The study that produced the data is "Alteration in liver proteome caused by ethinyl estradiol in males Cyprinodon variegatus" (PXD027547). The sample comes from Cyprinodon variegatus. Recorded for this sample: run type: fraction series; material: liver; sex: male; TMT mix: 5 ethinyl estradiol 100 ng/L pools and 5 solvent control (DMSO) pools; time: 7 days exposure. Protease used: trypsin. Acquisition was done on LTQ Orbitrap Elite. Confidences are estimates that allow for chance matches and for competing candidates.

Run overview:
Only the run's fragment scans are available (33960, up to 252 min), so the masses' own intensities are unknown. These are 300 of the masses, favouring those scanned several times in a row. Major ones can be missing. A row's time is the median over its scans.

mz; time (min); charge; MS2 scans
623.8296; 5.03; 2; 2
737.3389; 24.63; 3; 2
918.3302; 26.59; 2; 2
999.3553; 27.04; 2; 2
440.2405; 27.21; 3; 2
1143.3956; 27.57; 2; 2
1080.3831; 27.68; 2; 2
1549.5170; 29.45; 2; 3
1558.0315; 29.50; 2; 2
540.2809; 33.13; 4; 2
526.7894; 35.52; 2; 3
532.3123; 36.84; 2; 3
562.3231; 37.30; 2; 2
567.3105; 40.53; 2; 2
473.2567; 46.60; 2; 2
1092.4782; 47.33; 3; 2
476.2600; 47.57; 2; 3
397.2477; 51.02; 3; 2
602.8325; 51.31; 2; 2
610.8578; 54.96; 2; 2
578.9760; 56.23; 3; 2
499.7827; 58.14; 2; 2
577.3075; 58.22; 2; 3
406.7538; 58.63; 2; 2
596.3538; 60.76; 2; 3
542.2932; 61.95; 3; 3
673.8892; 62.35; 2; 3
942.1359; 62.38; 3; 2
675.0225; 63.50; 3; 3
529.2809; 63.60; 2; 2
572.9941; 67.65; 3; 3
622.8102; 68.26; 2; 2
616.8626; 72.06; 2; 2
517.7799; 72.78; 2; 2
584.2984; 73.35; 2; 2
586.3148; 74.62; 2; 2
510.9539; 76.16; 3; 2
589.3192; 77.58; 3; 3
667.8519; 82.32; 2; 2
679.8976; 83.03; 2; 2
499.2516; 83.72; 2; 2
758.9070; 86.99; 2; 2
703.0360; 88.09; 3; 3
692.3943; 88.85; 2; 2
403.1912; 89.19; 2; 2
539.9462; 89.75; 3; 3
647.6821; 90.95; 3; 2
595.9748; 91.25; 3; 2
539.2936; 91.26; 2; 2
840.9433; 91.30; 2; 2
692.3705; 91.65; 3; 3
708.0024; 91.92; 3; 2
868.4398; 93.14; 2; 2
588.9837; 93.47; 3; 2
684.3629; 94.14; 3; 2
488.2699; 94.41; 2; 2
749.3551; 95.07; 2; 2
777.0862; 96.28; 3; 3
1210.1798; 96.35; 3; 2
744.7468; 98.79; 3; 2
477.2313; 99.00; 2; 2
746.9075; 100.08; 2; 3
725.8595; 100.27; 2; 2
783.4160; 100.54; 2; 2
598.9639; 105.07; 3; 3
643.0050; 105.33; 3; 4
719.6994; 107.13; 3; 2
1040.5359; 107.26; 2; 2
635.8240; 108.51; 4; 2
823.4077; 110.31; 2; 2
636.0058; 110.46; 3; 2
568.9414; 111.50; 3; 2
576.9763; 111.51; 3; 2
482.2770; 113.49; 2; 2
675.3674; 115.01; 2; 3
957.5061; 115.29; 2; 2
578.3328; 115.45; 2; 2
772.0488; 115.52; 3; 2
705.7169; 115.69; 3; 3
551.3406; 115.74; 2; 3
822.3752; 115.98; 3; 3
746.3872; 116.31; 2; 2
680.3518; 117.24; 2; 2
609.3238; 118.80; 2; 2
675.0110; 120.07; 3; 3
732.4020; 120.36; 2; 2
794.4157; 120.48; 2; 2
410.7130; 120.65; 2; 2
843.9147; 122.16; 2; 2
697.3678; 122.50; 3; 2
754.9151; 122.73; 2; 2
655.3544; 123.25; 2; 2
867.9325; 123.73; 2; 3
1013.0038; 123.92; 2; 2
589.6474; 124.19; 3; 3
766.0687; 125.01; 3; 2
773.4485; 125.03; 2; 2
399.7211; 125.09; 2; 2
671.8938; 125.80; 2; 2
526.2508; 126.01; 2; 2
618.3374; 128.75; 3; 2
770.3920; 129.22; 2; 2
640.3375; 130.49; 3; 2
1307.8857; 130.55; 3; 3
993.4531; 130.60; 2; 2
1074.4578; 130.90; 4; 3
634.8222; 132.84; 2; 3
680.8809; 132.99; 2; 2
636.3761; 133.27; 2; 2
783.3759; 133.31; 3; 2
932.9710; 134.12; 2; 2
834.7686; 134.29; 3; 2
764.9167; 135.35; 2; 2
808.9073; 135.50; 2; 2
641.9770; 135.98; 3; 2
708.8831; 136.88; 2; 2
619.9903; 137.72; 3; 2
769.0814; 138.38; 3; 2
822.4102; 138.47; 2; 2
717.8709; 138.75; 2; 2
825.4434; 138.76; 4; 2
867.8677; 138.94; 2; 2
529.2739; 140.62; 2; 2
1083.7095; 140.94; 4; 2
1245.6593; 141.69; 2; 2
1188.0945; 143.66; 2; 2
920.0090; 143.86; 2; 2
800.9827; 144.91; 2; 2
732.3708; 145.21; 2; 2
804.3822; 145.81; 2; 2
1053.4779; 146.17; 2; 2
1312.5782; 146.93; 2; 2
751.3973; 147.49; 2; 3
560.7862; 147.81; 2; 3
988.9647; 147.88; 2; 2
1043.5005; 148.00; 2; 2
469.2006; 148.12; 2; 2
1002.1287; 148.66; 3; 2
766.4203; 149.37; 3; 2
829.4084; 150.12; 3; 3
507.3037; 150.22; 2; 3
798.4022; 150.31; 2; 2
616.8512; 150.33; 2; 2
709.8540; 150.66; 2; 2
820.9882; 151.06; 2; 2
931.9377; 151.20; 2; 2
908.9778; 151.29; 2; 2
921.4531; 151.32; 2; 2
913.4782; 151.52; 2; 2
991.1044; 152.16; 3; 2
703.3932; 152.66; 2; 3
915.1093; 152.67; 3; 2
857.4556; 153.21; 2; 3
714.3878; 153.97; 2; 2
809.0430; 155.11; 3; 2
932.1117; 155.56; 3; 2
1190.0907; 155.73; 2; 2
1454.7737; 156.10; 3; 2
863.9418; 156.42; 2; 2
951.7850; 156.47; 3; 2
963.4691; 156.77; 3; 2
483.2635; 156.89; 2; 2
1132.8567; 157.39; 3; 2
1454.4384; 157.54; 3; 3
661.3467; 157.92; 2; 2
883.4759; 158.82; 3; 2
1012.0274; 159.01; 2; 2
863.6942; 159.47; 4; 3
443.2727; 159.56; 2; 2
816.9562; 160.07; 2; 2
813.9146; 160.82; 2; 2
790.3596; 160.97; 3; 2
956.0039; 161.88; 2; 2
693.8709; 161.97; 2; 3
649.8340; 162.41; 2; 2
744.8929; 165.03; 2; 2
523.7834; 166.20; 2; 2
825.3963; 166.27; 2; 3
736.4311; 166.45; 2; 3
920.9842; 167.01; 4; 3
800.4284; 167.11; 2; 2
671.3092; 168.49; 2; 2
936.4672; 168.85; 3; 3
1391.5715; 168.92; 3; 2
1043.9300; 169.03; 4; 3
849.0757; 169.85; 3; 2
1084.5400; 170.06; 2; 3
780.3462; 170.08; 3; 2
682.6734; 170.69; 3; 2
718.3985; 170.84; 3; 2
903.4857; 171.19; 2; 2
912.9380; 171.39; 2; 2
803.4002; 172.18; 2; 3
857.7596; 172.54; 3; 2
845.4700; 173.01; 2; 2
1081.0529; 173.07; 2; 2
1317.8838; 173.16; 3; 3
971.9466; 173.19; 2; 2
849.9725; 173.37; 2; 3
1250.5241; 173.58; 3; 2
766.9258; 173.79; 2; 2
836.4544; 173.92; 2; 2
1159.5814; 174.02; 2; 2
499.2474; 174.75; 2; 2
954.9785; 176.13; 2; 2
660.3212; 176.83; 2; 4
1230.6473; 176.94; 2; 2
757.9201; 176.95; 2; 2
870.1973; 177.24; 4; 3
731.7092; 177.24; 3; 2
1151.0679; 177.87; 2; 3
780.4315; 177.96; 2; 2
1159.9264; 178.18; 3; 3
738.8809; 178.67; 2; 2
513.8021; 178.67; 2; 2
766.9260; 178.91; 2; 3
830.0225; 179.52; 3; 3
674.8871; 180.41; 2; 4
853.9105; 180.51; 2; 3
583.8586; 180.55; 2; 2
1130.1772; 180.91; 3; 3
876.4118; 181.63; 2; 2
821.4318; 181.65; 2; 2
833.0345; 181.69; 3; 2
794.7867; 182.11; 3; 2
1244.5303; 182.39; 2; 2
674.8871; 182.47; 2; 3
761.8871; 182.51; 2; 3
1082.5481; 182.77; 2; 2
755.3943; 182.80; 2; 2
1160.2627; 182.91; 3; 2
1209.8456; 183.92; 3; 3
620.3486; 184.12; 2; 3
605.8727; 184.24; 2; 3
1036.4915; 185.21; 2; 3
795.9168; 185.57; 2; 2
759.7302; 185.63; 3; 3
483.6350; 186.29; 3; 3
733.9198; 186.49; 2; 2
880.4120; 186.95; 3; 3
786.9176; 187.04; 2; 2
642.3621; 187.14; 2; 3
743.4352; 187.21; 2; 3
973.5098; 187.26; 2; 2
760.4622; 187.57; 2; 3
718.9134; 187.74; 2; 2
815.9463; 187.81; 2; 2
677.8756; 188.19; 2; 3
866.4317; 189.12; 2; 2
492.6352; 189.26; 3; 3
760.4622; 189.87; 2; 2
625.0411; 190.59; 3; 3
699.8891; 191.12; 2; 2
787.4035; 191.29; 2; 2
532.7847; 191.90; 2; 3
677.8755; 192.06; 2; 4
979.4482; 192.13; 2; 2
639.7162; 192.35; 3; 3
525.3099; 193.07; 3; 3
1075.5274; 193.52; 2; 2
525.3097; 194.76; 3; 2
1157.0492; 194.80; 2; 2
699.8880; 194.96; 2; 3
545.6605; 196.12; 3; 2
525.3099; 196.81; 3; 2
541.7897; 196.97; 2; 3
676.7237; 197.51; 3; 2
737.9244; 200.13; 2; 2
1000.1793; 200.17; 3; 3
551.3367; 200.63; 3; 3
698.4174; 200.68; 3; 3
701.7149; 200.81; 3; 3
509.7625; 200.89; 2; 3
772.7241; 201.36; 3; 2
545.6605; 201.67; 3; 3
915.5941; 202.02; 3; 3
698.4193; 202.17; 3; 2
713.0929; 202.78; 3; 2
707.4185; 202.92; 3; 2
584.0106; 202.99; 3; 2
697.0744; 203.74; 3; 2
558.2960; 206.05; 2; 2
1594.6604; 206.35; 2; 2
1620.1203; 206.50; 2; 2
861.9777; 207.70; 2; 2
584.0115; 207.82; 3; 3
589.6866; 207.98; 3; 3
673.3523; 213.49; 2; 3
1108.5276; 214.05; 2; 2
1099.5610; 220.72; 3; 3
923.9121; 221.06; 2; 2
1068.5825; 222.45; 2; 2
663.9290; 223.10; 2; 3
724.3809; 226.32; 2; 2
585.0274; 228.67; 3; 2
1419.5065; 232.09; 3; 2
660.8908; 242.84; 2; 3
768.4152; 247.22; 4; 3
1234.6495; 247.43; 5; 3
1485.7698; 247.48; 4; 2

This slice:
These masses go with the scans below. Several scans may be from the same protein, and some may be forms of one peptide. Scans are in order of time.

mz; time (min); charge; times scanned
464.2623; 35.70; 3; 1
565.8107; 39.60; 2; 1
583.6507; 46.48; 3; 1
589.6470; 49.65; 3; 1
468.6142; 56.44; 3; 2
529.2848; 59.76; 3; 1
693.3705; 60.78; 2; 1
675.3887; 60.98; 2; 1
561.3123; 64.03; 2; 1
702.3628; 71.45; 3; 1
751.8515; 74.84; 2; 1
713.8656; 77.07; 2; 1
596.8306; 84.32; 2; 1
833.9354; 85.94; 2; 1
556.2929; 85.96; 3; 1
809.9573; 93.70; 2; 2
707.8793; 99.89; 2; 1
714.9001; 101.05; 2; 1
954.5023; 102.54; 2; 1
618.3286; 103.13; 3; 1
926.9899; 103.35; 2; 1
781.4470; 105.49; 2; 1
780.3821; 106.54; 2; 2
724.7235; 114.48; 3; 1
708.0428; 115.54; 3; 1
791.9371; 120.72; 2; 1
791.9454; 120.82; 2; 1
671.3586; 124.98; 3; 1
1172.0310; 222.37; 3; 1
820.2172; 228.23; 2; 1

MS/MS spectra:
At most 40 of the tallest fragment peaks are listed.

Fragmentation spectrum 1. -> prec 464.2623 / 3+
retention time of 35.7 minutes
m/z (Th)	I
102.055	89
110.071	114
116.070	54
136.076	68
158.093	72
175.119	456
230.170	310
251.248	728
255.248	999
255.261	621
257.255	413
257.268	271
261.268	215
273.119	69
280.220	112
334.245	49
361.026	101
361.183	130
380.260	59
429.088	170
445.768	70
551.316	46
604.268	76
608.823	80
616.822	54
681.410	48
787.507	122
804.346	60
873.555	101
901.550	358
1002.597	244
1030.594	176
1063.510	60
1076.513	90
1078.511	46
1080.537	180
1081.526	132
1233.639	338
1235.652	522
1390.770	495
Proposed sequence: (+229.16)-K(+229.16)AENEADR
Confidence: very high, 99%
Not ruled out: n/a
Assignments:
m/z 102.055: immonium E
m/z 158.093: y1-NH3
m/z 175.119: y1
m/z 230.170: intact tag
m/z 273.119: y2-NH3
m/z 361.183: y3
m/z 551.316: b6 2+
m/z 604.268: y5
m/z 608.823: b7 2+
m/z 787.507: b3
m/z 804.346: y7
m/z 873.555: a4
m/z 901.550: b4
m/z 1002.597: a5
m/z 1030.594: b5
m/z 1390.770: prec

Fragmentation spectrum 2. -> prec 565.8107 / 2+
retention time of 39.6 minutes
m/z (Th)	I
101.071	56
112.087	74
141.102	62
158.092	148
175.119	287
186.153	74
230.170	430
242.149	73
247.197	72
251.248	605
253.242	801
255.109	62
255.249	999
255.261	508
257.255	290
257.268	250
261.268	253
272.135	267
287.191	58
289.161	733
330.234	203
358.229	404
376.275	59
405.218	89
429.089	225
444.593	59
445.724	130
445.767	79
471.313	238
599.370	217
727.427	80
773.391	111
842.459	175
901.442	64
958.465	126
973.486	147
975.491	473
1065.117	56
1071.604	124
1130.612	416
Proposed sequence: (+229.16)-QLQQDNR
Confidence: very high, 99%
Not ruled out: n/a
Assignments:
m/z 101.071: immonium Q
m/z 112.087: immonium R-NH3
m/z 158.092: y1-NH3
m/z 175.119: y1
m/z 230.170: intact tag
m/z 272.135: y2-NH3
m/z 289.161: y2
m/z 330.234: a1
m/z 358.229: b1
m/z 471.313: b2
m/z 599.370: b3
m/z 727.427: b4
m/z 773.391: y6
m/z 842.459: b5
m/z 1130.612: prec

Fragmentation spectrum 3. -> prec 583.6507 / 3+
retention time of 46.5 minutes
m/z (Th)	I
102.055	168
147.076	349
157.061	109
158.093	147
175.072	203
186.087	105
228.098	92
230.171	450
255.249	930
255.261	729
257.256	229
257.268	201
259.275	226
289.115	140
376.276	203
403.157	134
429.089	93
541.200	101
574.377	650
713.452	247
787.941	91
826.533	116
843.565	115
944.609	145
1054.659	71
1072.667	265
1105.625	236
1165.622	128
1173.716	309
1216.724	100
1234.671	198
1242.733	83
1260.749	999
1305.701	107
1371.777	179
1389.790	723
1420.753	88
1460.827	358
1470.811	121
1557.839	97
Proposed sequence: SSNAESTQTIRPTK(+229.16)
Confidence: very high, 99%
Not ruled out: n/a
Assignments:
m/z 102.055: immonium E
m/z 147.076: a2
m/z 157.061: b2-H2O
m/z 158.093: int NA-CO
m/z 175.072: b2
m/z 186.087: int NA
m/z 230.171: intact tag
m/z 289.115: b3
m/z 376.276: y1
m/z 574.377: y3
m/z 713.452: y4-NH3
m/z 787.941: y12 2+
m/z 826.533: y5-NH3
m/z 843.565: y5
m/z 944.609: y6
m/z 1054.659: y7-H2O
m/z 1072.667: y7
m/z 1173.716: y8
m/z 1242.733: y9-H2O
m/z 1260.749: y9
m/z 1371.777: y10-H2O
m/z 1389.790: y10
m/z 1460.827: y11
m/z 1557.839: y12-NH3

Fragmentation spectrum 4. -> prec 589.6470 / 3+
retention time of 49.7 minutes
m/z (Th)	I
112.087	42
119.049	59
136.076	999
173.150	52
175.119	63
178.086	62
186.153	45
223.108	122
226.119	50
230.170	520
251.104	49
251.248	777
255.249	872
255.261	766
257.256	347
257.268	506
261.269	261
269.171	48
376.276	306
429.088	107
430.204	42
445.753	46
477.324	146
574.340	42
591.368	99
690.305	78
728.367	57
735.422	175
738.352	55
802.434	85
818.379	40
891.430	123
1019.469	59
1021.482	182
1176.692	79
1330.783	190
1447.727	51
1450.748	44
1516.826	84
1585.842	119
Proposed sequence: YSGERPQTLGSNTK(+229.16)
Confidence: very high, 99%
Not ruled out: n/a
Assignments:
m/z 112.087: immonium R-NH3
m/z 136.076: immonium Y
m/z 223.108: a2
m/z 230.170: intact tag
m/z 251.104: b2
m/z 376.276: y1
m/z 430.204: int SGER
m/z 477.324: y2
m/z 574.340: y3-NH3
m/z 591.368: y3
m/z 735.422: y5
m/z 802.434: y13 2+
m/z 818.379: b7
m/z 1516.826: y12
m/z 1585.842: y13-H2O

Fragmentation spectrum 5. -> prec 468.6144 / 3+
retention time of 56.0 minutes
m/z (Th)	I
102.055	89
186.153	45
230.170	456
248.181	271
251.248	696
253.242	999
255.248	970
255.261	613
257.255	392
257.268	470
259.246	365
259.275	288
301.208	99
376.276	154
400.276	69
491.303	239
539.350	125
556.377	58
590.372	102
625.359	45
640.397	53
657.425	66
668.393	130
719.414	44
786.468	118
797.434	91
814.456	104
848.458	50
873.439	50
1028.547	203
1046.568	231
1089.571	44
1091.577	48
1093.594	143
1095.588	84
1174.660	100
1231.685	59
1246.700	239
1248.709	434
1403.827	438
Proposed sequence: (+229.16)-AVREEVDK(+229.16)
Confidence: very high, 99%
Not ruled out: n/a
Assignments:
m/z 102.055: immonium E
m/z 230.170: intact tag
m/z 301.208: b1
m/z 376.276: y1
m/z 400.276: b2
m/z 491.303: y2
m/z 539.350: b3-NH3
m/z 556.377: b3
m/z 590.372: y3
m/z 668.393: b4-NH3
m/z 719.414: y4
m/z 786.468: a5
m/z 797.434: b5-NH3
m/z 814.456: b5
m/z 848.458: y5
m/z 1403.827: prec

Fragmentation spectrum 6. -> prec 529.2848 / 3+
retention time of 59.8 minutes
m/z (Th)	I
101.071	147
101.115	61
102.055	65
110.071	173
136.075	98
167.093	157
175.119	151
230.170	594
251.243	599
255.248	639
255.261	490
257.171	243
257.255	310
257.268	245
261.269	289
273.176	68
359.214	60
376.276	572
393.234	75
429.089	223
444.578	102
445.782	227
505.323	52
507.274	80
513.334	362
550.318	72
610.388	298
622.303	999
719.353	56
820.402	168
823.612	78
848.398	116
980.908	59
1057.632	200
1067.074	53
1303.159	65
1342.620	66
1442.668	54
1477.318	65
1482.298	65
Proposed sequence: (+229.16)-YGGDPEQPHK(+229.16)
Confidence: very high, 99%
Not ruled out: n/a
Assignments:
m/z 101.071: immonium Q
m/z 102.055: immonium E
m/z 110.071: immonium H
m/z 136.075: immonium Y
m/z 230.170: intact tag
m/z 257.171: y2 2+
m/z 376.276: y1
m/z 393.234: b1
m/z 507.274: b3
m/z 513.334: y2
m/z 610.388: y3
m/z 622.303: b4
m/z 719.353: b5
m/z 820.402: a6
m/z 848.398: b6

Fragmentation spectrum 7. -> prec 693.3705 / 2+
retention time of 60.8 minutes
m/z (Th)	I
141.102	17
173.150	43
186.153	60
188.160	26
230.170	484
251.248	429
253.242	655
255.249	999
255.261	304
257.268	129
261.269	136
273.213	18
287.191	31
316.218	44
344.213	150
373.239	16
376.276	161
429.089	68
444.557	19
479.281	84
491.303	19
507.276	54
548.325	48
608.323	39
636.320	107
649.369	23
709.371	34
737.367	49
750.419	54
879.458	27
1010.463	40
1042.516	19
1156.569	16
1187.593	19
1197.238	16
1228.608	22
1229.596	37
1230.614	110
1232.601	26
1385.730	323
Proposed sequence: (+229.16)-NYETTGDK(+229.16)
Confidence: very high, 99%
Not ruled out: n/a
Assignments:
m/z 230.170: intact tag
m/z 316.218: a1
m/z 344.213: b1
m/z 376.276: y1
m/z 479.281: a2
m/z 491.303: y2
m/z 507.276: b2
m/z 548.325: y3
m/z 608.323: a3
m/z 636.320: b3
m/z 649.369: y4
m/z 709.371: a4
m/z 737.367: b4
m/z 750.419: y5
m/z 879.458: y6
m/z 1010.463: b7
m/z 1385.730: prec

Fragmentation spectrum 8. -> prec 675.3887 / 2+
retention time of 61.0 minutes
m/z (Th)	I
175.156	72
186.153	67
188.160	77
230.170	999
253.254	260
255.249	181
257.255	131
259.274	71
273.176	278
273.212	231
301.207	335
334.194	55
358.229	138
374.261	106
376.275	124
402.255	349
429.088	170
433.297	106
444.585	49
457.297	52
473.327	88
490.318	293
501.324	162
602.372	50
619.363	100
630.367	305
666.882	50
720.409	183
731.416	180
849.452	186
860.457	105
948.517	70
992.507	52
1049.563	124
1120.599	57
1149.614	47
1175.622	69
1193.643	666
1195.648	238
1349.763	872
Proposed sequence: (+229.16)-ATVETEGGK(+229.16)
Confidence: very high, 99%
Not ruled out: n/a
Assignments:
m/z 230.170: intact tag
m/z 273.212: a1
m/z 301.207: b1
m/z 374.261: a2
m/z 376.275: y1
m/z 402.255: b2
m/z 433.297: y2
m/z 473.327: a3
m/z 490.318: y3
m/z 501.324: b3
m/z 602.372: a4
m/z 619.363: y4
m/z 630.367: b4
m/z 720.409: y5
m/z 731.416: b5
m/z 849.452: y6
m/z 860.457: b6
m/z 948.517: y7
m/z 1049.563: y8
m/z 1349.763: prec

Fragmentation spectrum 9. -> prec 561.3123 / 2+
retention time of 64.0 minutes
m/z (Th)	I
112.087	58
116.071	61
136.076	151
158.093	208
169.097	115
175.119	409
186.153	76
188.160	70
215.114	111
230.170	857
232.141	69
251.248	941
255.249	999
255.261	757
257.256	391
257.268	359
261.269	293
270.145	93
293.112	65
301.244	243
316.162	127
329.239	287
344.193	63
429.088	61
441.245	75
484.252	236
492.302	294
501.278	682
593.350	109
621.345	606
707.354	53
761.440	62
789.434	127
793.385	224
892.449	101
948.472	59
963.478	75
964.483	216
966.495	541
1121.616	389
Proposed sequence: (+229.16)-VYEPATGR
Confidence: very high, 99%
Not ruled out: n/a
Assignments:
m/z 112.087: immonium R-NH3
m/z 136.076: immonium Y
m/z 158.093: y1-NH3
m/z 175.119: y1
m/z 215.114: y2-NH3
m/z 230.170: intact tag
m/z 232.141: y2
m/z 270.145: int PAT
m/z 301.244: a1
m/z 316.162: y3-NH3
m/z 329.239: b1
m/z 484.252: y5-NH3
m/z 492.302: b2
m/z 501.278: y5
m/z 593.350: a3
m/z 621.345: b3
m/z 761.440: a5
m/z 789.434: b5
m/z 793.385: y7
m/z 1121.616: prec

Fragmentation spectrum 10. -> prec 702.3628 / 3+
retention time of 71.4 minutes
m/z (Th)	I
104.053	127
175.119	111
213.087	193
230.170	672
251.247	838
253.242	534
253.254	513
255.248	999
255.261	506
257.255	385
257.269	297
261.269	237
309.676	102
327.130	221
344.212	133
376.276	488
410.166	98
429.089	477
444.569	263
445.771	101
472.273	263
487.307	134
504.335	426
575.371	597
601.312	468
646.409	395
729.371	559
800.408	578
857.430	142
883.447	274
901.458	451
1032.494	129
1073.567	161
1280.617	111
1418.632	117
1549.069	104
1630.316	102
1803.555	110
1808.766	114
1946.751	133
Proposed sequence: (+229.16)-NQEQATMPDNTAAQK(+229.16)
Confidence: very high, 99%
Not ruled out: n/a
Assignments:
m/z 104.053: immonium M
m/z 213.087: int PD
m/z 230.170: intact tag
m/z 327.130: int PDN
m/z 344.212: b1
m/z 376.276: y1
m/z 472.273: b2
m/z 487.307: y2-NH3
m/z 504.335: y2
m/z 575.371: y3
m/z 601.312: b3
m/z 646.409: y4
m/z 729.371: b4
m/z 800.408: b5
m/z 883.447: b6-H2O
m/z 901.458: b6
m/z 1032.494: b7
m/z 1073.567: y8

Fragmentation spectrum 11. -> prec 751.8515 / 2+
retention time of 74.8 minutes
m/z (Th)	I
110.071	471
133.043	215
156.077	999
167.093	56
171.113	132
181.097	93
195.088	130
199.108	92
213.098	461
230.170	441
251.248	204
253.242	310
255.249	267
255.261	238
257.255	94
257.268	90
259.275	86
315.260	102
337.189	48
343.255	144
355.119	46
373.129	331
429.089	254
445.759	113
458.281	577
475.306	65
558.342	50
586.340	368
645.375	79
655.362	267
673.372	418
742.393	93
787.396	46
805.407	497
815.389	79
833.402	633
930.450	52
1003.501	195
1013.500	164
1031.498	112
Proposed sequence: (+229.16)-IDQSC(+57.02)PTVC(+57.02)GH
Confidence: very high, 99%
Not ruled out: n/a
Assignments:
m/z 110.071: immonium H
m/z 133.043: immonium C(cam)
m/z 156.077: y1
m/z 171.113: int PT-CO
m/z 181.097: int PT-H2O
m/z 195.088: y2-H2O
m/z 199.108: int PT
m/z 213.098: y2
m/z 230.170: intact tag
m/z 315.260: a1
m/z 343.255: b1
m/z 355.119: y3-H2O
m/z 373.129: y3
m/z 458.281: b2
m/z 558.342: a3
m/z 586.340: b3
m/z 645.375: a4
m/z 655.362: b4-H2O
m/z 673.372: b4
m/z 805.407: a5
m/z 815.389: b5-H2O
m/z 833.402: b5
m/z 930.450: b6
m/z 1003.501: a7
m/z 1013.500: b7-H2O
m/z 1031.498: b7

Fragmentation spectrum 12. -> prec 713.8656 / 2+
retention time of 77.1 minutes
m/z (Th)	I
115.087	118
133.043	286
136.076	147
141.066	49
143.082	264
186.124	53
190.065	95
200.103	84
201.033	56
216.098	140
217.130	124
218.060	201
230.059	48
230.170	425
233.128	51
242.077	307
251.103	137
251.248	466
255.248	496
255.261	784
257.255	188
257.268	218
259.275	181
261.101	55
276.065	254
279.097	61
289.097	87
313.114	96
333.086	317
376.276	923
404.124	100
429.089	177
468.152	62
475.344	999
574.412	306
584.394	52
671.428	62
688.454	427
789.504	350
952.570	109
Proposed sequence: AAGC(+57.02)DYTNVVK(+229.16)
Confidence: very high, 99%
Not ruled out: n/a
Assignments:
m/z 115.087: a2
m/z 133.043: immonium C(cam)
m/z 136.076: immonium Y
m/z 143.082: b2
m/z 190.065: int GC(+57.02)-CO
m/z 200.103: b3
m/z 216.098: int TN
m/z 218.060: int GC(+57.02)
m/z 230.170: intact tag
m/z 251.103: int DY-CO
m/z 276.065: int C(+57.02)D
m/z 279.097: int DY
m/z 289.097: int AGC(+57.02)
m/z 333.086: int GC(+57.02)D
m/z 376.276: y1
m/z 404.124: int AGC(+57.02)D
m/z 475.344: y2
m/z 574.412: y3
m/z 671.428: y4-NH3
m/z 688.454: y4
m/z 789.504: y5
m/z 952.570: y6

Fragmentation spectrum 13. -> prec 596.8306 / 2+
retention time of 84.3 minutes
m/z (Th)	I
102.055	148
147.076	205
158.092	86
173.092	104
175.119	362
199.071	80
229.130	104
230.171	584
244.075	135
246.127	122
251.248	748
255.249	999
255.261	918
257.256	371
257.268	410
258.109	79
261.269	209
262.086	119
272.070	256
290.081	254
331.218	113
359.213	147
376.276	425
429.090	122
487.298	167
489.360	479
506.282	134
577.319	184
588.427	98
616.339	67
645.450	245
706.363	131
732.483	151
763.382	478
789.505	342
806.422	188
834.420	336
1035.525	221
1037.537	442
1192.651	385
Proposed sequence: (+229.16)-EFAEGAIAR
Confidence: very high, 99%
Not ruled out: n/a
Assignments:
m/z 102.055: immonium E
m/z 158.092: y1-NH3
m/z 175.119: y1
m/z 229.130: y2-NH3
m/z 230.171: intact tag
m/z 258.109: int AEG
m/z 331.218: a1
m/z 359.213: b1
m/z 487.298: y5
m/z 506.282: b2
m/z 577.319: b3
m/z 616.339: y6
m/z 706.363: b4
m/z 763.382: b5
m/z 806.422: a6
m/z 834.420: b6
m/z 1192.651: prec

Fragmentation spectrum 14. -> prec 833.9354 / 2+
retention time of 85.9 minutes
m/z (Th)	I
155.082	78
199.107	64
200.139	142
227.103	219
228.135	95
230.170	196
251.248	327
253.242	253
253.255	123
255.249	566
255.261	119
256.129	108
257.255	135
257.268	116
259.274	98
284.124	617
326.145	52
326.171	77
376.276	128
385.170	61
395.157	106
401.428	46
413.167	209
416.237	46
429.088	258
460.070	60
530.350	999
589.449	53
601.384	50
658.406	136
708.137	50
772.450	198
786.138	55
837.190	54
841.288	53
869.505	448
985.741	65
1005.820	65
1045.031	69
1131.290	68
Proposed sequence: (+42.01)-SGPEVANTPGGGAPGK(+229.16)
Confidence: very high, 99%
Not ruled out: n/a
Assignments:
m/z 155.082: int GP
m/z 199.107: int TP
m/z 227.103: int PE
m/z 230.170: intact tag
m/z 256.129: a3
m/z 284.124: b3
m/z 326.171: int PEV
m/z 376.276: y1
m/z 385.170: a4
m/z 395.157: b4-H2O
m/z 413.167: b4
m/z 530.350: y3
m/z 601.384: y4
m/z 658.406: y5
m/z 772.450: y7
m/z 869.505: y8

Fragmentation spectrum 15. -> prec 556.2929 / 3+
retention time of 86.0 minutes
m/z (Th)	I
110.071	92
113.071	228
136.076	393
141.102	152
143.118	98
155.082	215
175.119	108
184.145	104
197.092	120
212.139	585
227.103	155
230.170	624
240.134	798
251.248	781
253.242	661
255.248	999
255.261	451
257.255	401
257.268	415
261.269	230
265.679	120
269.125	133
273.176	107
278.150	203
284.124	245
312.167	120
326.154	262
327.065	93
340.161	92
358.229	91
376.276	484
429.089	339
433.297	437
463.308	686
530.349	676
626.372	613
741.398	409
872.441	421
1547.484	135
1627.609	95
The same neutral mass as scan 14, at another charge and at about the same time. Recurring here: scan 14's b3, y1 and y3.
Proposed sequence: (+42.01)-SGPEVANTPGGGAPGK(+229.16)
Confidence: high, 90%
Not ruled out: n/a
Assignments:
m/z 230.170: intact tag
m/z 265.679: y3 2+
m/z 284.124: b3
m/z 376.276: y1
m/z 433.297: y2
m/z 530.349: y3

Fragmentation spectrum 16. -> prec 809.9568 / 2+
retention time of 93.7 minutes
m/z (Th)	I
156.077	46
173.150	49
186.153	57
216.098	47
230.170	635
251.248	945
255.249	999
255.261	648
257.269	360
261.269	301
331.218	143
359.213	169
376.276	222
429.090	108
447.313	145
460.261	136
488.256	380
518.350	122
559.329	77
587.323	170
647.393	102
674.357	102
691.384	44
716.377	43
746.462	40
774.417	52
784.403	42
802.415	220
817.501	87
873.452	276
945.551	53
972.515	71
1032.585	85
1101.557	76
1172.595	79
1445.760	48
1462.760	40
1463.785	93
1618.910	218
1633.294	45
Proposed sequence: (+229.16)-EEVSQAVEAAK(+229.16)
Confidence: very high, 99%
Not ruled out: n/a
Assignments:
m/z 230.170: intact tag
m/z 331.218: a1
m/z 359.213: b1
m/z 376.276: y1
m/z 447.313: y2
m/z 460.261: a2
m/z 488.256: b2
m/z 518.350: y3
m/z 559.329: a3
m/z 587.323: b3
m/z 647.393: y4
m/z 674.357: b4
m/z 746.462: y5
m/z 774.417: a5
m/z 784.403: b5-H2O
m/z 802.415: b5
m/z 817.501: y6
m/z 873.452: b6
m/z 945.551: y7
m/z 972.515: b7
m/z 1032.585: y8
m/z 1101.557: b8
m/z 1172.595: b9
m/z 1618.910: prec

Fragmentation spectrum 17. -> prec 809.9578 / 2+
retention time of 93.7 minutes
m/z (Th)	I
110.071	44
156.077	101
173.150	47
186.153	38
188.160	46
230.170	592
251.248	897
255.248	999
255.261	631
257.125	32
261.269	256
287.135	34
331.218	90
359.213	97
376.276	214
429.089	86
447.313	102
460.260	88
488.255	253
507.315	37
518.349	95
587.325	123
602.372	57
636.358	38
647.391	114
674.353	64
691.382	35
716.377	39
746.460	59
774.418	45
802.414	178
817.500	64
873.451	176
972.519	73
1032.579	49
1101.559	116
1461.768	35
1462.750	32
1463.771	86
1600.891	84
Same precursor as scan 16 and at about the same time. The peaks in common include scan 16's b8, y1, y2, y3, y4, y5, y6 and y8.
Proposed sequence: (+229.16)-EEVSQAVEAAK(+229.16)
Confidence: very high, 99%
Not ruled out: n/a
Assignments:
m/z 230.170: intact tag
m/z 287.135: int SQA
m/z 331.218: a1
m/z 359.213: b1
m/z 376.276: y1
m/z 447.313: y2
m/z 460.260: a2
m/z 488.255: b2
m/z 518.349: y3
m/z 587.325: b3
m/z 647.391: y4
m/z 674.353: b4
m/z 746.460: y5
m/z 774.418: a5
m/z 802.414: b5
m/z 817.500: y6
m/z 873.451: b6
m/z 972.519: b7
m/z 1032.579: y8
m/z 1101.559: b8

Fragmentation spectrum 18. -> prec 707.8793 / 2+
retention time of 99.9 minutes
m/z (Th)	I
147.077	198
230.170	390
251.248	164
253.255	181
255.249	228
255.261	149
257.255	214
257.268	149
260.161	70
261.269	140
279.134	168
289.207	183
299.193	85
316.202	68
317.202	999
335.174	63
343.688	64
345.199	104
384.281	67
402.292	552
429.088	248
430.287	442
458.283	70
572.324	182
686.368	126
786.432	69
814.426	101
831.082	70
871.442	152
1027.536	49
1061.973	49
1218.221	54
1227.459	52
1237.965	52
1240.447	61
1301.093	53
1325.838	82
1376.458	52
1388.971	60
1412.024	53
Proposed sequence: (+229.16)-DLNNQGVGQLQ
Confidence: very high, 99%
Not ruled out: n/a
Assignments:
m/z 147.077: y1
m/z 230.170: intact tag
m/z 260.161: y2
m/z 317.202: a1
m/z 345.199: b1
m/z 430.287: a2
m/z 458.283: b2
m/z 572.324: b3
m/z 686.368: b4
m/z 786.432: a5
m/z 814.426: b5
m/z 871.442: b6
m/z 1027.536: b8

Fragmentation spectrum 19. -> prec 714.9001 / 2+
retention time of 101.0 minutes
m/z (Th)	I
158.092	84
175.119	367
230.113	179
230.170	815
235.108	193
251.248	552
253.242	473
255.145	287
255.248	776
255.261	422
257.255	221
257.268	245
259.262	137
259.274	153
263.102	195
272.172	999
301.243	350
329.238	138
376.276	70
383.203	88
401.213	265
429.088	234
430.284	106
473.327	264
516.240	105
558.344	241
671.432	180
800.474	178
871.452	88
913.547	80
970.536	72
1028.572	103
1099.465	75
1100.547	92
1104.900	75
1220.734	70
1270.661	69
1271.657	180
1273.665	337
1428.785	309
Proposed sequence: (+229.16)-VTQIELDEPR
Confidence: very high, 99%
Not ruled out: n/a
Assignments:
m/z 158.092: y1-NH3
m/z 175.119: y1
m/z 230.170: intact tag
m/z 255.145: y2-NH3
m/z 272.172: y2
m/z 301.243: a1
m/z 329.238: b1
m/z 383.203: y3-H2O
m/z 401.213: y3
m/z 430.284: b2
m/z 516.240: y4
m/z 558.344: b3
m/z 671.432: b4
m/z 800.474: b5
m/z 871.452: y7
m/z 913.547: b6
m/z 1028.572: b7
m/z 1100.547: y9
m/z 1428.785: prec

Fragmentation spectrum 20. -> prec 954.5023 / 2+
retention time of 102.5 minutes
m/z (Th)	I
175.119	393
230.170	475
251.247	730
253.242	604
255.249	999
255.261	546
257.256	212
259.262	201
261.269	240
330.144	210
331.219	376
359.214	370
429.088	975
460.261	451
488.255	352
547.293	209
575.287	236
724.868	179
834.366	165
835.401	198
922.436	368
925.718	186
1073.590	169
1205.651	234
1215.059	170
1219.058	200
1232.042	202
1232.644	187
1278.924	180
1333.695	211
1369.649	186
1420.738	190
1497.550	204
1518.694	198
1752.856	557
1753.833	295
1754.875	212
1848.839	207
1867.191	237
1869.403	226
Proposed sequence: (+229.16)-EESPYSIAVTPTSAAR
Confidence: high, 90%
Not ruled out: n/a
Assignments:
m/z 175.119: y1
m/z 230.170: intact tag
m/z 331.219: a1
m/z 359.214: b1
m/z 460.261: a2
m/z 488.255: b2
m/z 547.293: a3
m/z 575.287: b3
m/z 835.401: b5
m/z 922.436: b6
m/z 1073.590: y11
m/z 1333.695: y13
m/z 1420.738: y14

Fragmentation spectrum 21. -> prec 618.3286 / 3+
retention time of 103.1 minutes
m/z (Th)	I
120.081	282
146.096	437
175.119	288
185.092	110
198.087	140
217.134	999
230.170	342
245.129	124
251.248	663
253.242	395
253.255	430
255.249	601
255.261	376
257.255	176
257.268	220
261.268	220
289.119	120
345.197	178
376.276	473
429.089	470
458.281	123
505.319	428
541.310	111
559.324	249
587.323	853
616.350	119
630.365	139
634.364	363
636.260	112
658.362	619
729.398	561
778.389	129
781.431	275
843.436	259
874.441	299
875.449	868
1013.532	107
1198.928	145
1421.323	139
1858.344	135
Proposed sequence: (+229.16)-DLEAANTQFEEK(+229.16)
Confidence: very high, 99%
Not ruled out: n/a
Assignments:
m/z 120.081: immonium F
m/z 230.170: intact tag
m/z 345.197: b1
m/z 376.276: y1
m/z 458.281: b2
m/z 505.319: y2
m/z 559.324: a3
m/z 587.323: b3
m/z 616.350: y3-H2O
m/z 630.365: a4
m/z 634.364: y3
m/z 658.362: b4
m/z 729.398: b5
m/z 781.431: y4
m/z 843.436: b6

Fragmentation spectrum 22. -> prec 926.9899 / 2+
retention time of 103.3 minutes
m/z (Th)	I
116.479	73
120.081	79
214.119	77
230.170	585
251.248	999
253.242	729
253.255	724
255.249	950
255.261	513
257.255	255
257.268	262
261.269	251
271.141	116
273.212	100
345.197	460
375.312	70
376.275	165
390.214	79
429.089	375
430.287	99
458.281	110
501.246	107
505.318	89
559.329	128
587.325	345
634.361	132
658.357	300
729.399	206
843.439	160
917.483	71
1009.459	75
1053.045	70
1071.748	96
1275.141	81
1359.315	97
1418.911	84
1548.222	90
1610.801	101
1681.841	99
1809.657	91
The same neutral mass as scan 21, in a different charge state and at about the same time. The peaks in common include that scan's b2, b3, b4, b5, b6, y1, y2 and y3.
Proposed sequence: (+229.16)-DLEAANTQFEEK(+229.16)
Confidence: very high, 99%
Not ruled out: n/a
Assignments:
m/z 120.081: immonium F
m/z 230.170: intact tag
m/z 345.197: b1
m/z 376.275: y1
m/z 430.287: a2
m/z 458.281: b2
m/z 505.318: y2
m/z 559.329: a3
m/z 587.325: b3
m/z 634.361: y3
m/z 658.357: b4
m/z 729.399: b5
m/z 843.439: b6

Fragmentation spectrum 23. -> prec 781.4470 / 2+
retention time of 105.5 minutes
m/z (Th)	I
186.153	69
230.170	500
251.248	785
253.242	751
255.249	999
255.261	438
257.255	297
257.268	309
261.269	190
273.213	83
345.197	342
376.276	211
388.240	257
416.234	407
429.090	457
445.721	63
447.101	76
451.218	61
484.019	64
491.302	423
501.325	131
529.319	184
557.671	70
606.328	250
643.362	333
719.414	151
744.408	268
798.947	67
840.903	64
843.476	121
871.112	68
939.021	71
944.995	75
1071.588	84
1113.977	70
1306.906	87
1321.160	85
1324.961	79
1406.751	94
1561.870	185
Proposed sequence: (+229.16)-DAINTVIN(+0.98)DK(+229.16)
Confidence: very high, 99%
Not ruled out: n/a
Assignments:
m/z 230.170: intact tag
m/z 345.197: b1
m/z 376.276: y1
m/z 388.240: a2
m/z 416.234: b2
m/z 491.302: y2
m/z 501.325: a3
m/z 529.319: b3
m/z 606.328: y3
m/z 643.362: b4
m/z 719.414: y4
m/z 744.408: b5
m/z 843.476: b6
m/z 1071.588: b8

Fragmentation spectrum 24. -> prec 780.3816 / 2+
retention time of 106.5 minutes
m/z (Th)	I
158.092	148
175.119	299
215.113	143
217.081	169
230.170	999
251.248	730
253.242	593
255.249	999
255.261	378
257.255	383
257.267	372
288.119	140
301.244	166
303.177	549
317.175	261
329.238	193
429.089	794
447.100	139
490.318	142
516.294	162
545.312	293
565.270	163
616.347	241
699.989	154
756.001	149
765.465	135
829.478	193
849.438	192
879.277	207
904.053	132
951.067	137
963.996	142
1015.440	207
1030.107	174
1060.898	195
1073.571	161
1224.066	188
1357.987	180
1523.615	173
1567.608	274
Proposed sequence: (+229.16)-VTDAYSEFDAGR
Confidence: very high, 99%
Not ruled out: n/a
Assignments:
m/z 158.092: y1-NH3
m/z 175.119: y1
m/z 215.113: y2-NH3
m/z 230.170: intact tag
m/z 288.119: int TDA
m/z 301.244: a1
m/z 303.177: y3
m/z 329.238: b1
m/z 545.312: b3
m/z 565.270: y5
m/z 616.347: b4
m/z 1015.440: y9

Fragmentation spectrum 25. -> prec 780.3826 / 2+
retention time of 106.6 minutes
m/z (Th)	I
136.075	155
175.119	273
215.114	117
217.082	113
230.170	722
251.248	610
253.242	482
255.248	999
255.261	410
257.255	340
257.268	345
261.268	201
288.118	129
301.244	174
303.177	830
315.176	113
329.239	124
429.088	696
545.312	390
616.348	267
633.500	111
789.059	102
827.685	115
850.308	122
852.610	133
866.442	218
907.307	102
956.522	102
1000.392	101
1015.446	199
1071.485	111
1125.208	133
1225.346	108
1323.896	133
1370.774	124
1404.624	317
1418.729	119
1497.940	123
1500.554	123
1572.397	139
Same precursor as scan 24 and at about the same time. Shared peaks include scan 24's b1, b3, b4, y1, y3 and y9.
Proposed sequence: (+229.16)-VTDAYSEFDAGR
Confidence: very high, 99%
Not ruled out: n/a
Assignments:
m/z 136.075: immonium Y
m/z 175.119: y1
m/z 215.114: y2-NH3
m/z 230.170: intact tag
m/z 288.118: int TDA
m/z 301.244: a1
m/z 303.177: y3
m/z 329.239: b1
m/z 545.312: b3
m/z 616.348: b4
m/z 866.442: b6
m/z 1015.446: y9

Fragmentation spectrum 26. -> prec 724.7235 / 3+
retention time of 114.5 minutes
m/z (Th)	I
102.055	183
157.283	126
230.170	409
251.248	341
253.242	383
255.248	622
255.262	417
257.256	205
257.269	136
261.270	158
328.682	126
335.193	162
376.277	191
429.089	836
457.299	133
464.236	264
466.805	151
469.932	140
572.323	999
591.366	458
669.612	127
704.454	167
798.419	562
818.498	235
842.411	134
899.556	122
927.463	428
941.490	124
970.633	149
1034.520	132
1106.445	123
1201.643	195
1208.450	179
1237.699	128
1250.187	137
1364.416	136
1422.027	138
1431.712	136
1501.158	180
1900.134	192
Proposed sequence: (+229.16)-VQDPEEAADAVNLSQK(+229.16)
Confidence: very high, 99%
Not ruled out: n/a
Assignments:
m/z 102.055: immonium E
m/z 230.170: intact tag
m/z 376.277: y1
m/z 457.299: b2
m/z 572.323: b3
m/z 591.366: y3
m/z 704.454: y4
m/z 798.419: b5
m/z 818.498: y5
m/z 899.556: y6-H2O
m/z 927.463: b6

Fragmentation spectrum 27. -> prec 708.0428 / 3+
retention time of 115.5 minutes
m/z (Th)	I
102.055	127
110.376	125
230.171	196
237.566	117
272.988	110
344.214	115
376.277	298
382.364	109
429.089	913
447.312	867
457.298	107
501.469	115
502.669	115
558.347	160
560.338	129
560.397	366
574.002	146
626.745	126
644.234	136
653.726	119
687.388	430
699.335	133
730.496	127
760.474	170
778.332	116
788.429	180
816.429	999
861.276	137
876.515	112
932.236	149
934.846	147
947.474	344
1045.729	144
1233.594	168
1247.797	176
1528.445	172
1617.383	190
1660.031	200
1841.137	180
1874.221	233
Proposed sequence: (+229.16)-NLTEEMATQDEAIAK(+229.16)
Confidence: very high, 99%
Not ruled out: n/a
Assignments:
m/z 102.055: immonium E
m/z 230.171: intact tag
m/z 344.214: b1
m/z 376.277: y1
m/z 447.312: y2
m/z 457.298: b2
m/z 558.347: b3
m/z 560.397: y3
m/z 687.388: b4
m/z 760.474: y5
m/z 816.429: b5
m/z 947.474: b6

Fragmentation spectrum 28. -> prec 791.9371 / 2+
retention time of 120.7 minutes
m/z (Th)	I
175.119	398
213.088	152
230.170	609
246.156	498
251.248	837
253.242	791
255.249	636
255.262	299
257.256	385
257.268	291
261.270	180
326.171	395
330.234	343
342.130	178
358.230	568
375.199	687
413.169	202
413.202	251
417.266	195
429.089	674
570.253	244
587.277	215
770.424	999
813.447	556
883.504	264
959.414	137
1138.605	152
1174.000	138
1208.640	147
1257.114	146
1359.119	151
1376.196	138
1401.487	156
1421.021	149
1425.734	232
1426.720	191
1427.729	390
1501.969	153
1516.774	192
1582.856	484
Proposed sequence: (+229.16)-QSPIDIIPDEAR
Confidence: very high, 99%
Not ruled out: n/a
Assignments:
m/z 175.119: y1
m/z 230.170: intact tag
m/z 246.156: y2
m/z 326.171: int PID
m/z 330.234: a1
m/z 342.130: int PDE
m/z 358.230: b1
m/z 375.199: y3
m/z 413.169: int PDEA
m/z 413.202: int SPID
m/z 417.266: a2
m/z 570.253: y5-NH3
m/z 587.277: y5
m/z 770.424: b5
m/z 813.447: y7
m/z 883.504: b6
m/z 1138.605: y10
m/z 1582.856: prec

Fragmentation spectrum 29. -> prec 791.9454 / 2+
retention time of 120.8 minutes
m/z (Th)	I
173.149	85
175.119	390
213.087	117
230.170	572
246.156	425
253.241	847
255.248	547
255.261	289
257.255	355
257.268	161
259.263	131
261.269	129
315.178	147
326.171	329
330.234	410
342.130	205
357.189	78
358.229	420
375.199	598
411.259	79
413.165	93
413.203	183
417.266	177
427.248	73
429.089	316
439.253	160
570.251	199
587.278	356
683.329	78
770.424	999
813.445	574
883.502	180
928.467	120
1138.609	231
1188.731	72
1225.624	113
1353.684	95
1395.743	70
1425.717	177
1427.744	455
The same precursor as scan 28 and at about the same time. The peaks in common include that scan's b5, b6, y1, y2, y3, y5, y7 and y10.
Proposed sequence: (+229.16)-QSPIDIIPDEAR
Confidence: high, 90%
Not ruled out: n/a
Assignments:
m/z 175.119: y1
m/z 213.087: int PD
m/z 230.170: intact tag
m/z 246.156: y2
m/z 326.171: int PID
m/z 330.234: a1
m/z 342.130: int PDE
m/z 357.189: y3-H2O
m/z 358.229: b1
m/z 375.199: y3
m/z 413.165: int PDEA
m/z 413.203: int SPID
m/z 417.266: a2
m/z 427.248: b2-H2O
m/z 439.253: int PIDI
m/z 570.251: y5-NH3
m/z 587.278: y5
m/z 683.329: y6-NH3
m/z 770.424: b5
m/z 813.445: y7
m/z 883.502: b6
m/z 928.467: y8
m/z 1138.609: y10

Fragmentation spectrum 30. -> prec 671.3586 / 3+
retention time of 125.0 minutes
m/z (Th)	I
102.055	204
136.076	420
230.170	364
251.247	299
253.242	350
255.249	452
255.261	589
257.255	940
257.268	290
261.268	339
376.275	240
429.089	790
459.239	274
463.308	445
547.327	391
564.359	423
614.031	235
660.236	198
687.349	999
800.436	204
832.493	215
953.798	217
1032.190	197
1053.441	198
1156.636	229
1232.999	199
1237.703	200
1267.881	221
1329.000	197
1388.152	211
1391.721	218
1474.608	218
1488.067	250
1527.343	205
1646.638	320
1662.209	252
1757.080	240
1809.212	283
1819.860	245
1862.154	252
Proposed sequence: (+229.16)-NDLDIEGGEYTLSK(+229.16)
Confidence: high, 90%
Not ruled out: n/a
Assignments:
m/z 102.055: immonium E
m/z 136.076: immonium Y
m/z 230.170: intact tag
m/z 376.275: y1
m/z 459.239: b2
m/z 463.308: y2
m/z 687.349: b4
m/z 800.436: b5

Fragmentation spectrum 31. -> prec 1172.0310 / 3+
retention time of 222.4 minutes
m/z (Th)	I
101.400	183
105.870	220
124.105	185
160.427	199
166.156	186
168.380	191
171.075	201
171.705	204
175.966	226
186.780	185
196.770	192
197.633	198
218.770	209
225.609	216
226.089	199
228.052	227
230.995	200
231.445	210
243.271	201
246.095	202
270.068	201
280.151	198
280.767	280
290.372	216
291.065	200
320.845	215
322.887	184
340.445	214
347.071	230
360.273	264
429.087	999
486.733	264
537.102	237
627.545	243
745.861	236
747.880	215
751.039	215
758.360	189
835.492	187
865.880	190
Proposed sequence: unknown

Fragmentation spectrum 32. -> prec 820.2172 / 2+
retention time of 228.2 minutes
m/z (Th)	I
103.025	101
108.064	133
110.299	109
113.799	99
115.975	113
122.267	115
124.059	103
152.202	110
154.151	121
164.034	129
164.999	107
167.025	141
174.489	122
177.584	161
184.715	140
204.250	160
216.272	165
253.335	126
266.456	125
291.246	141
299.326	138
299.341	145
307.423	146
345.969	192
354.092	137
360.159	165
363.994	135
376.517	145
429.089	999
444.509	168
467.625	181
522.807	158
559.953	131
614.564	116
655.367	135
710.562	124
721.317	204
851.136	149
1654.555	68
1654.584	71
Proposed sequence: not identified

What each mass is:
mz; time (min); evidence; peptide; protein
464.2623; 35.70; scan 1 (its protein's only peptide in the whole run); (+229.16)-K(+229.16)AENEADR; Rho-associated protein kinase (A0A3Q2DLD1) (rests on one peptide)
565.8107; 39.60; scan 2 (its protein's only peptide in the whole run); (+229.16)-QLQQDNR; Structural maintenance of chromosomes protein (A0A3Q2GQU5) (rests on one peptide)
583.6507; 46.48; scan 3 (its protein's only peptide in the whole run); SSNAESTQTIRPTK(+229.16); chymotrypsin (A0A3Q2C965) (rests on one peptide)
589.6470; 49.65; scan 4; YSGERPQTLGSNTK(+229.16); a variant or close relative of UDP-glucuronosyltransferase (A0A3Q2E862)
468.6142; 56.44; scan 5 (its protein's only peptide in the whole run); (+229.16)-AVREEVDK(+229.16); Cytochrome P450 family 8 subfamily B member 1, tandem duplicate 2 (A0A3Q2ECB1) (rests on one peptide)
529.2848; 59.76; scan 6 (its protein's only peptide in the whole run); (+229.16)-YGGDPEQPHK(+229.16); Large ribosomal subunit protein uL30m (A0A3Q2EC72) (rests on one peptide)
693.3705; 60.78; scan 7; (+229.16)-NYETTGDK(+229.16); C3/C5 convertase (A0A3Q2CA44)
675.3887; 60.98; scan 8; (+229.16)-ATVETEGGK(+229.16); a variant or close relative of Myosin heavy chain, fast skeletal muscle-like (A0A3Q2CWJ4)
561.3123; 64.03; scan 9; (+229.16)-VYEPATGR; Aldehyde dehydrogenase 9 family, member A1b (A0A3Q2CZ46)
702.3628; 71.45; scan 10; (+229.16)-NQEQATMPDNTAAQK(+229.16); Myosin, heavy chain 11a, smooth muscle (A0A3Q2CT38)
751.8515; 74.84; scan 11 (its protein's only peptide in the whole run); (+229.16)-IDQSC(+57.02)PTVC(+57.02)GH; Coronin, actin binding protein, 1B (A0A3Q2FYQ0) (rests on one peptide)
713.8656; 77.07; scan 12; AAGC(+57.02)DYTNVVK(+229.16); 2-iminobutanoate/2-iminopropanoate deaminase (A0A3Q2DJZ4)
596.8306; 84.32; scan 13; (+229.16)-EFAEGAIAR; Isoleucine--tRNA ligase, mitochondrial (A0A3Q2FL69)
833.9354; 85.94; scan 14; (+42.01)-SGPEVANTPGGGAPGK(+229.16); Poly(A) binding protein interacting protein 2B (A0A3Q2CMG5)
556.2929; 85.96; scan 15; (+42.01)-SGPEVANTPGGGAPGK(+229.16); Poly(A) binding protein interacting protein 2B (A0A3Q2CMG5)
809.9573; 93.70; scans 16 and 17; (+229.16)-EEVSQAVEAAK(+229.16); Aldehyde dehydrogenase 9 family, member A1b (A0A3Q2CZ46)
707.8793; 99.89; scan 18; (+229.16)-DLNNQGVGQLQ; Poly(A) binding protein interacting protein 2B (A0A3Q2CMG5)
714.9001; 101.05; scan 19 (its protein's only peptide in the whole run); (+229.16)-VTQIELDEPR; Pdgfa associated protein 1b (A0A3Q2D656) (rests on one peptide)
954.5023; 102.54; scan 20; (+229.16)-EESPYSIAVTPTSAAR; Isoleucine--tRNA ligase, mitochondrial (A0A3Q2FL69)
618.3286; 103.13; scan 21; (+229.16)-DLEAANTQFEEK(+229.16); Myosin, heavy chain 11a, smooth muscle (A0A3Q2CT38)
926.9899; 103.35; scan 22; (+229.16)-DLEAANTQFEEK(+229.16); Myosin, heavy chain 11a, smooth muscle (A0A3Q2CT38)
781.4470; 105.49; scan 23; (+229.16)-DAINTVIN(+0.98)DK(+229.16); UDP-glucuronosyltransferase (A0A3Q2E862)
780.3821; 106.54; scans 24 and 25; (+229.16)-VTDAYSEFDAGR; Isoleucine--tRNA ligase, mitochondrial (A0A3Q2FL69)
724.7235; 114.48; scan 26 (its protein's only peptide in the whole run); (+229.16)-VQDPEEAADAVNLSQK(+229.16); Spartin (A0A3Q2GHY7) (rests on one peptide)
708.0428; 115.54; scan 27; (+229.16)-NLTEEMATQDEAIAK(+229.16); Myosin heavy chain, fast skeletal muscle-like (A0A3Q2CWJ4)
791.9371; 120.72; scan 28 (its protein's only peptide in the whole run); (+229.16)-QSPIDIIPDEAR; Carbonic anhydrase (A0A3Q2E7X8) (rests on one peptide)
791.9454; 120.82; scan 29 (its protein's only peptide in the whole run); (+229.16)-QSPIDIIPDEAR; Carbonic anhydrase (A0A3Q2E7X8) (rests on one peptide)
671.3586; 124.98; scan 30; (+229.16)-NDLDIEGGEYTLSK(+229.16); C3/C5 convertase (A0A3Q2CA44)
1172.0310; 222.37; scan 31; unknown; -
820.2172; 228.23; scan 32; unknown; -

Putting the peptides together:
- Scans 4 and 23: 2 peptides of UDP-glucuronosyltransferase (A0A3Q2E862) or of its close relatives.
- Scans 7 and 30: 2 peptides of C3/C5 convertase (A0A3Q2CA44). These scans cover residues 30-43 and 470-477 of its 760 residues.
- Scans 8 and 27: 2 peptides of Myosin heavy chain, fast skeletal muscle-like (A0A3Q2CWJ4) or of its close relatives.
- Scans 9, 16 and 17: 2 peptides of Aldehyde dehydrogenase 9 family, member A1b (A0A3Q2CZ46). These scans cover residues 50-57 and 68-78 of its 513 residues.
- Scans 10, 21 and 22: 2 peptides of Myosin, heavy chain 11a, smooth muscle (A0A3Q2CT38). These scans cover residues 363-377 and 1397-1408 of its 1961 residues.
- Scans 13, 20, 24 and 25: 3 peptides of Isoleucine--tRNA ligase, mitochondrial (A0A3Q2FL69). These scans cover residues 184-192, 793-804 and 994-1009 of its 1036 residues.
- Scans 14, 15 and 18: 2 peptides of Poly(A) binding protein interacting protein 2B (A0A3Q2CMG5). These scans cover residues 8-23 and 90-100 of its 137 residues.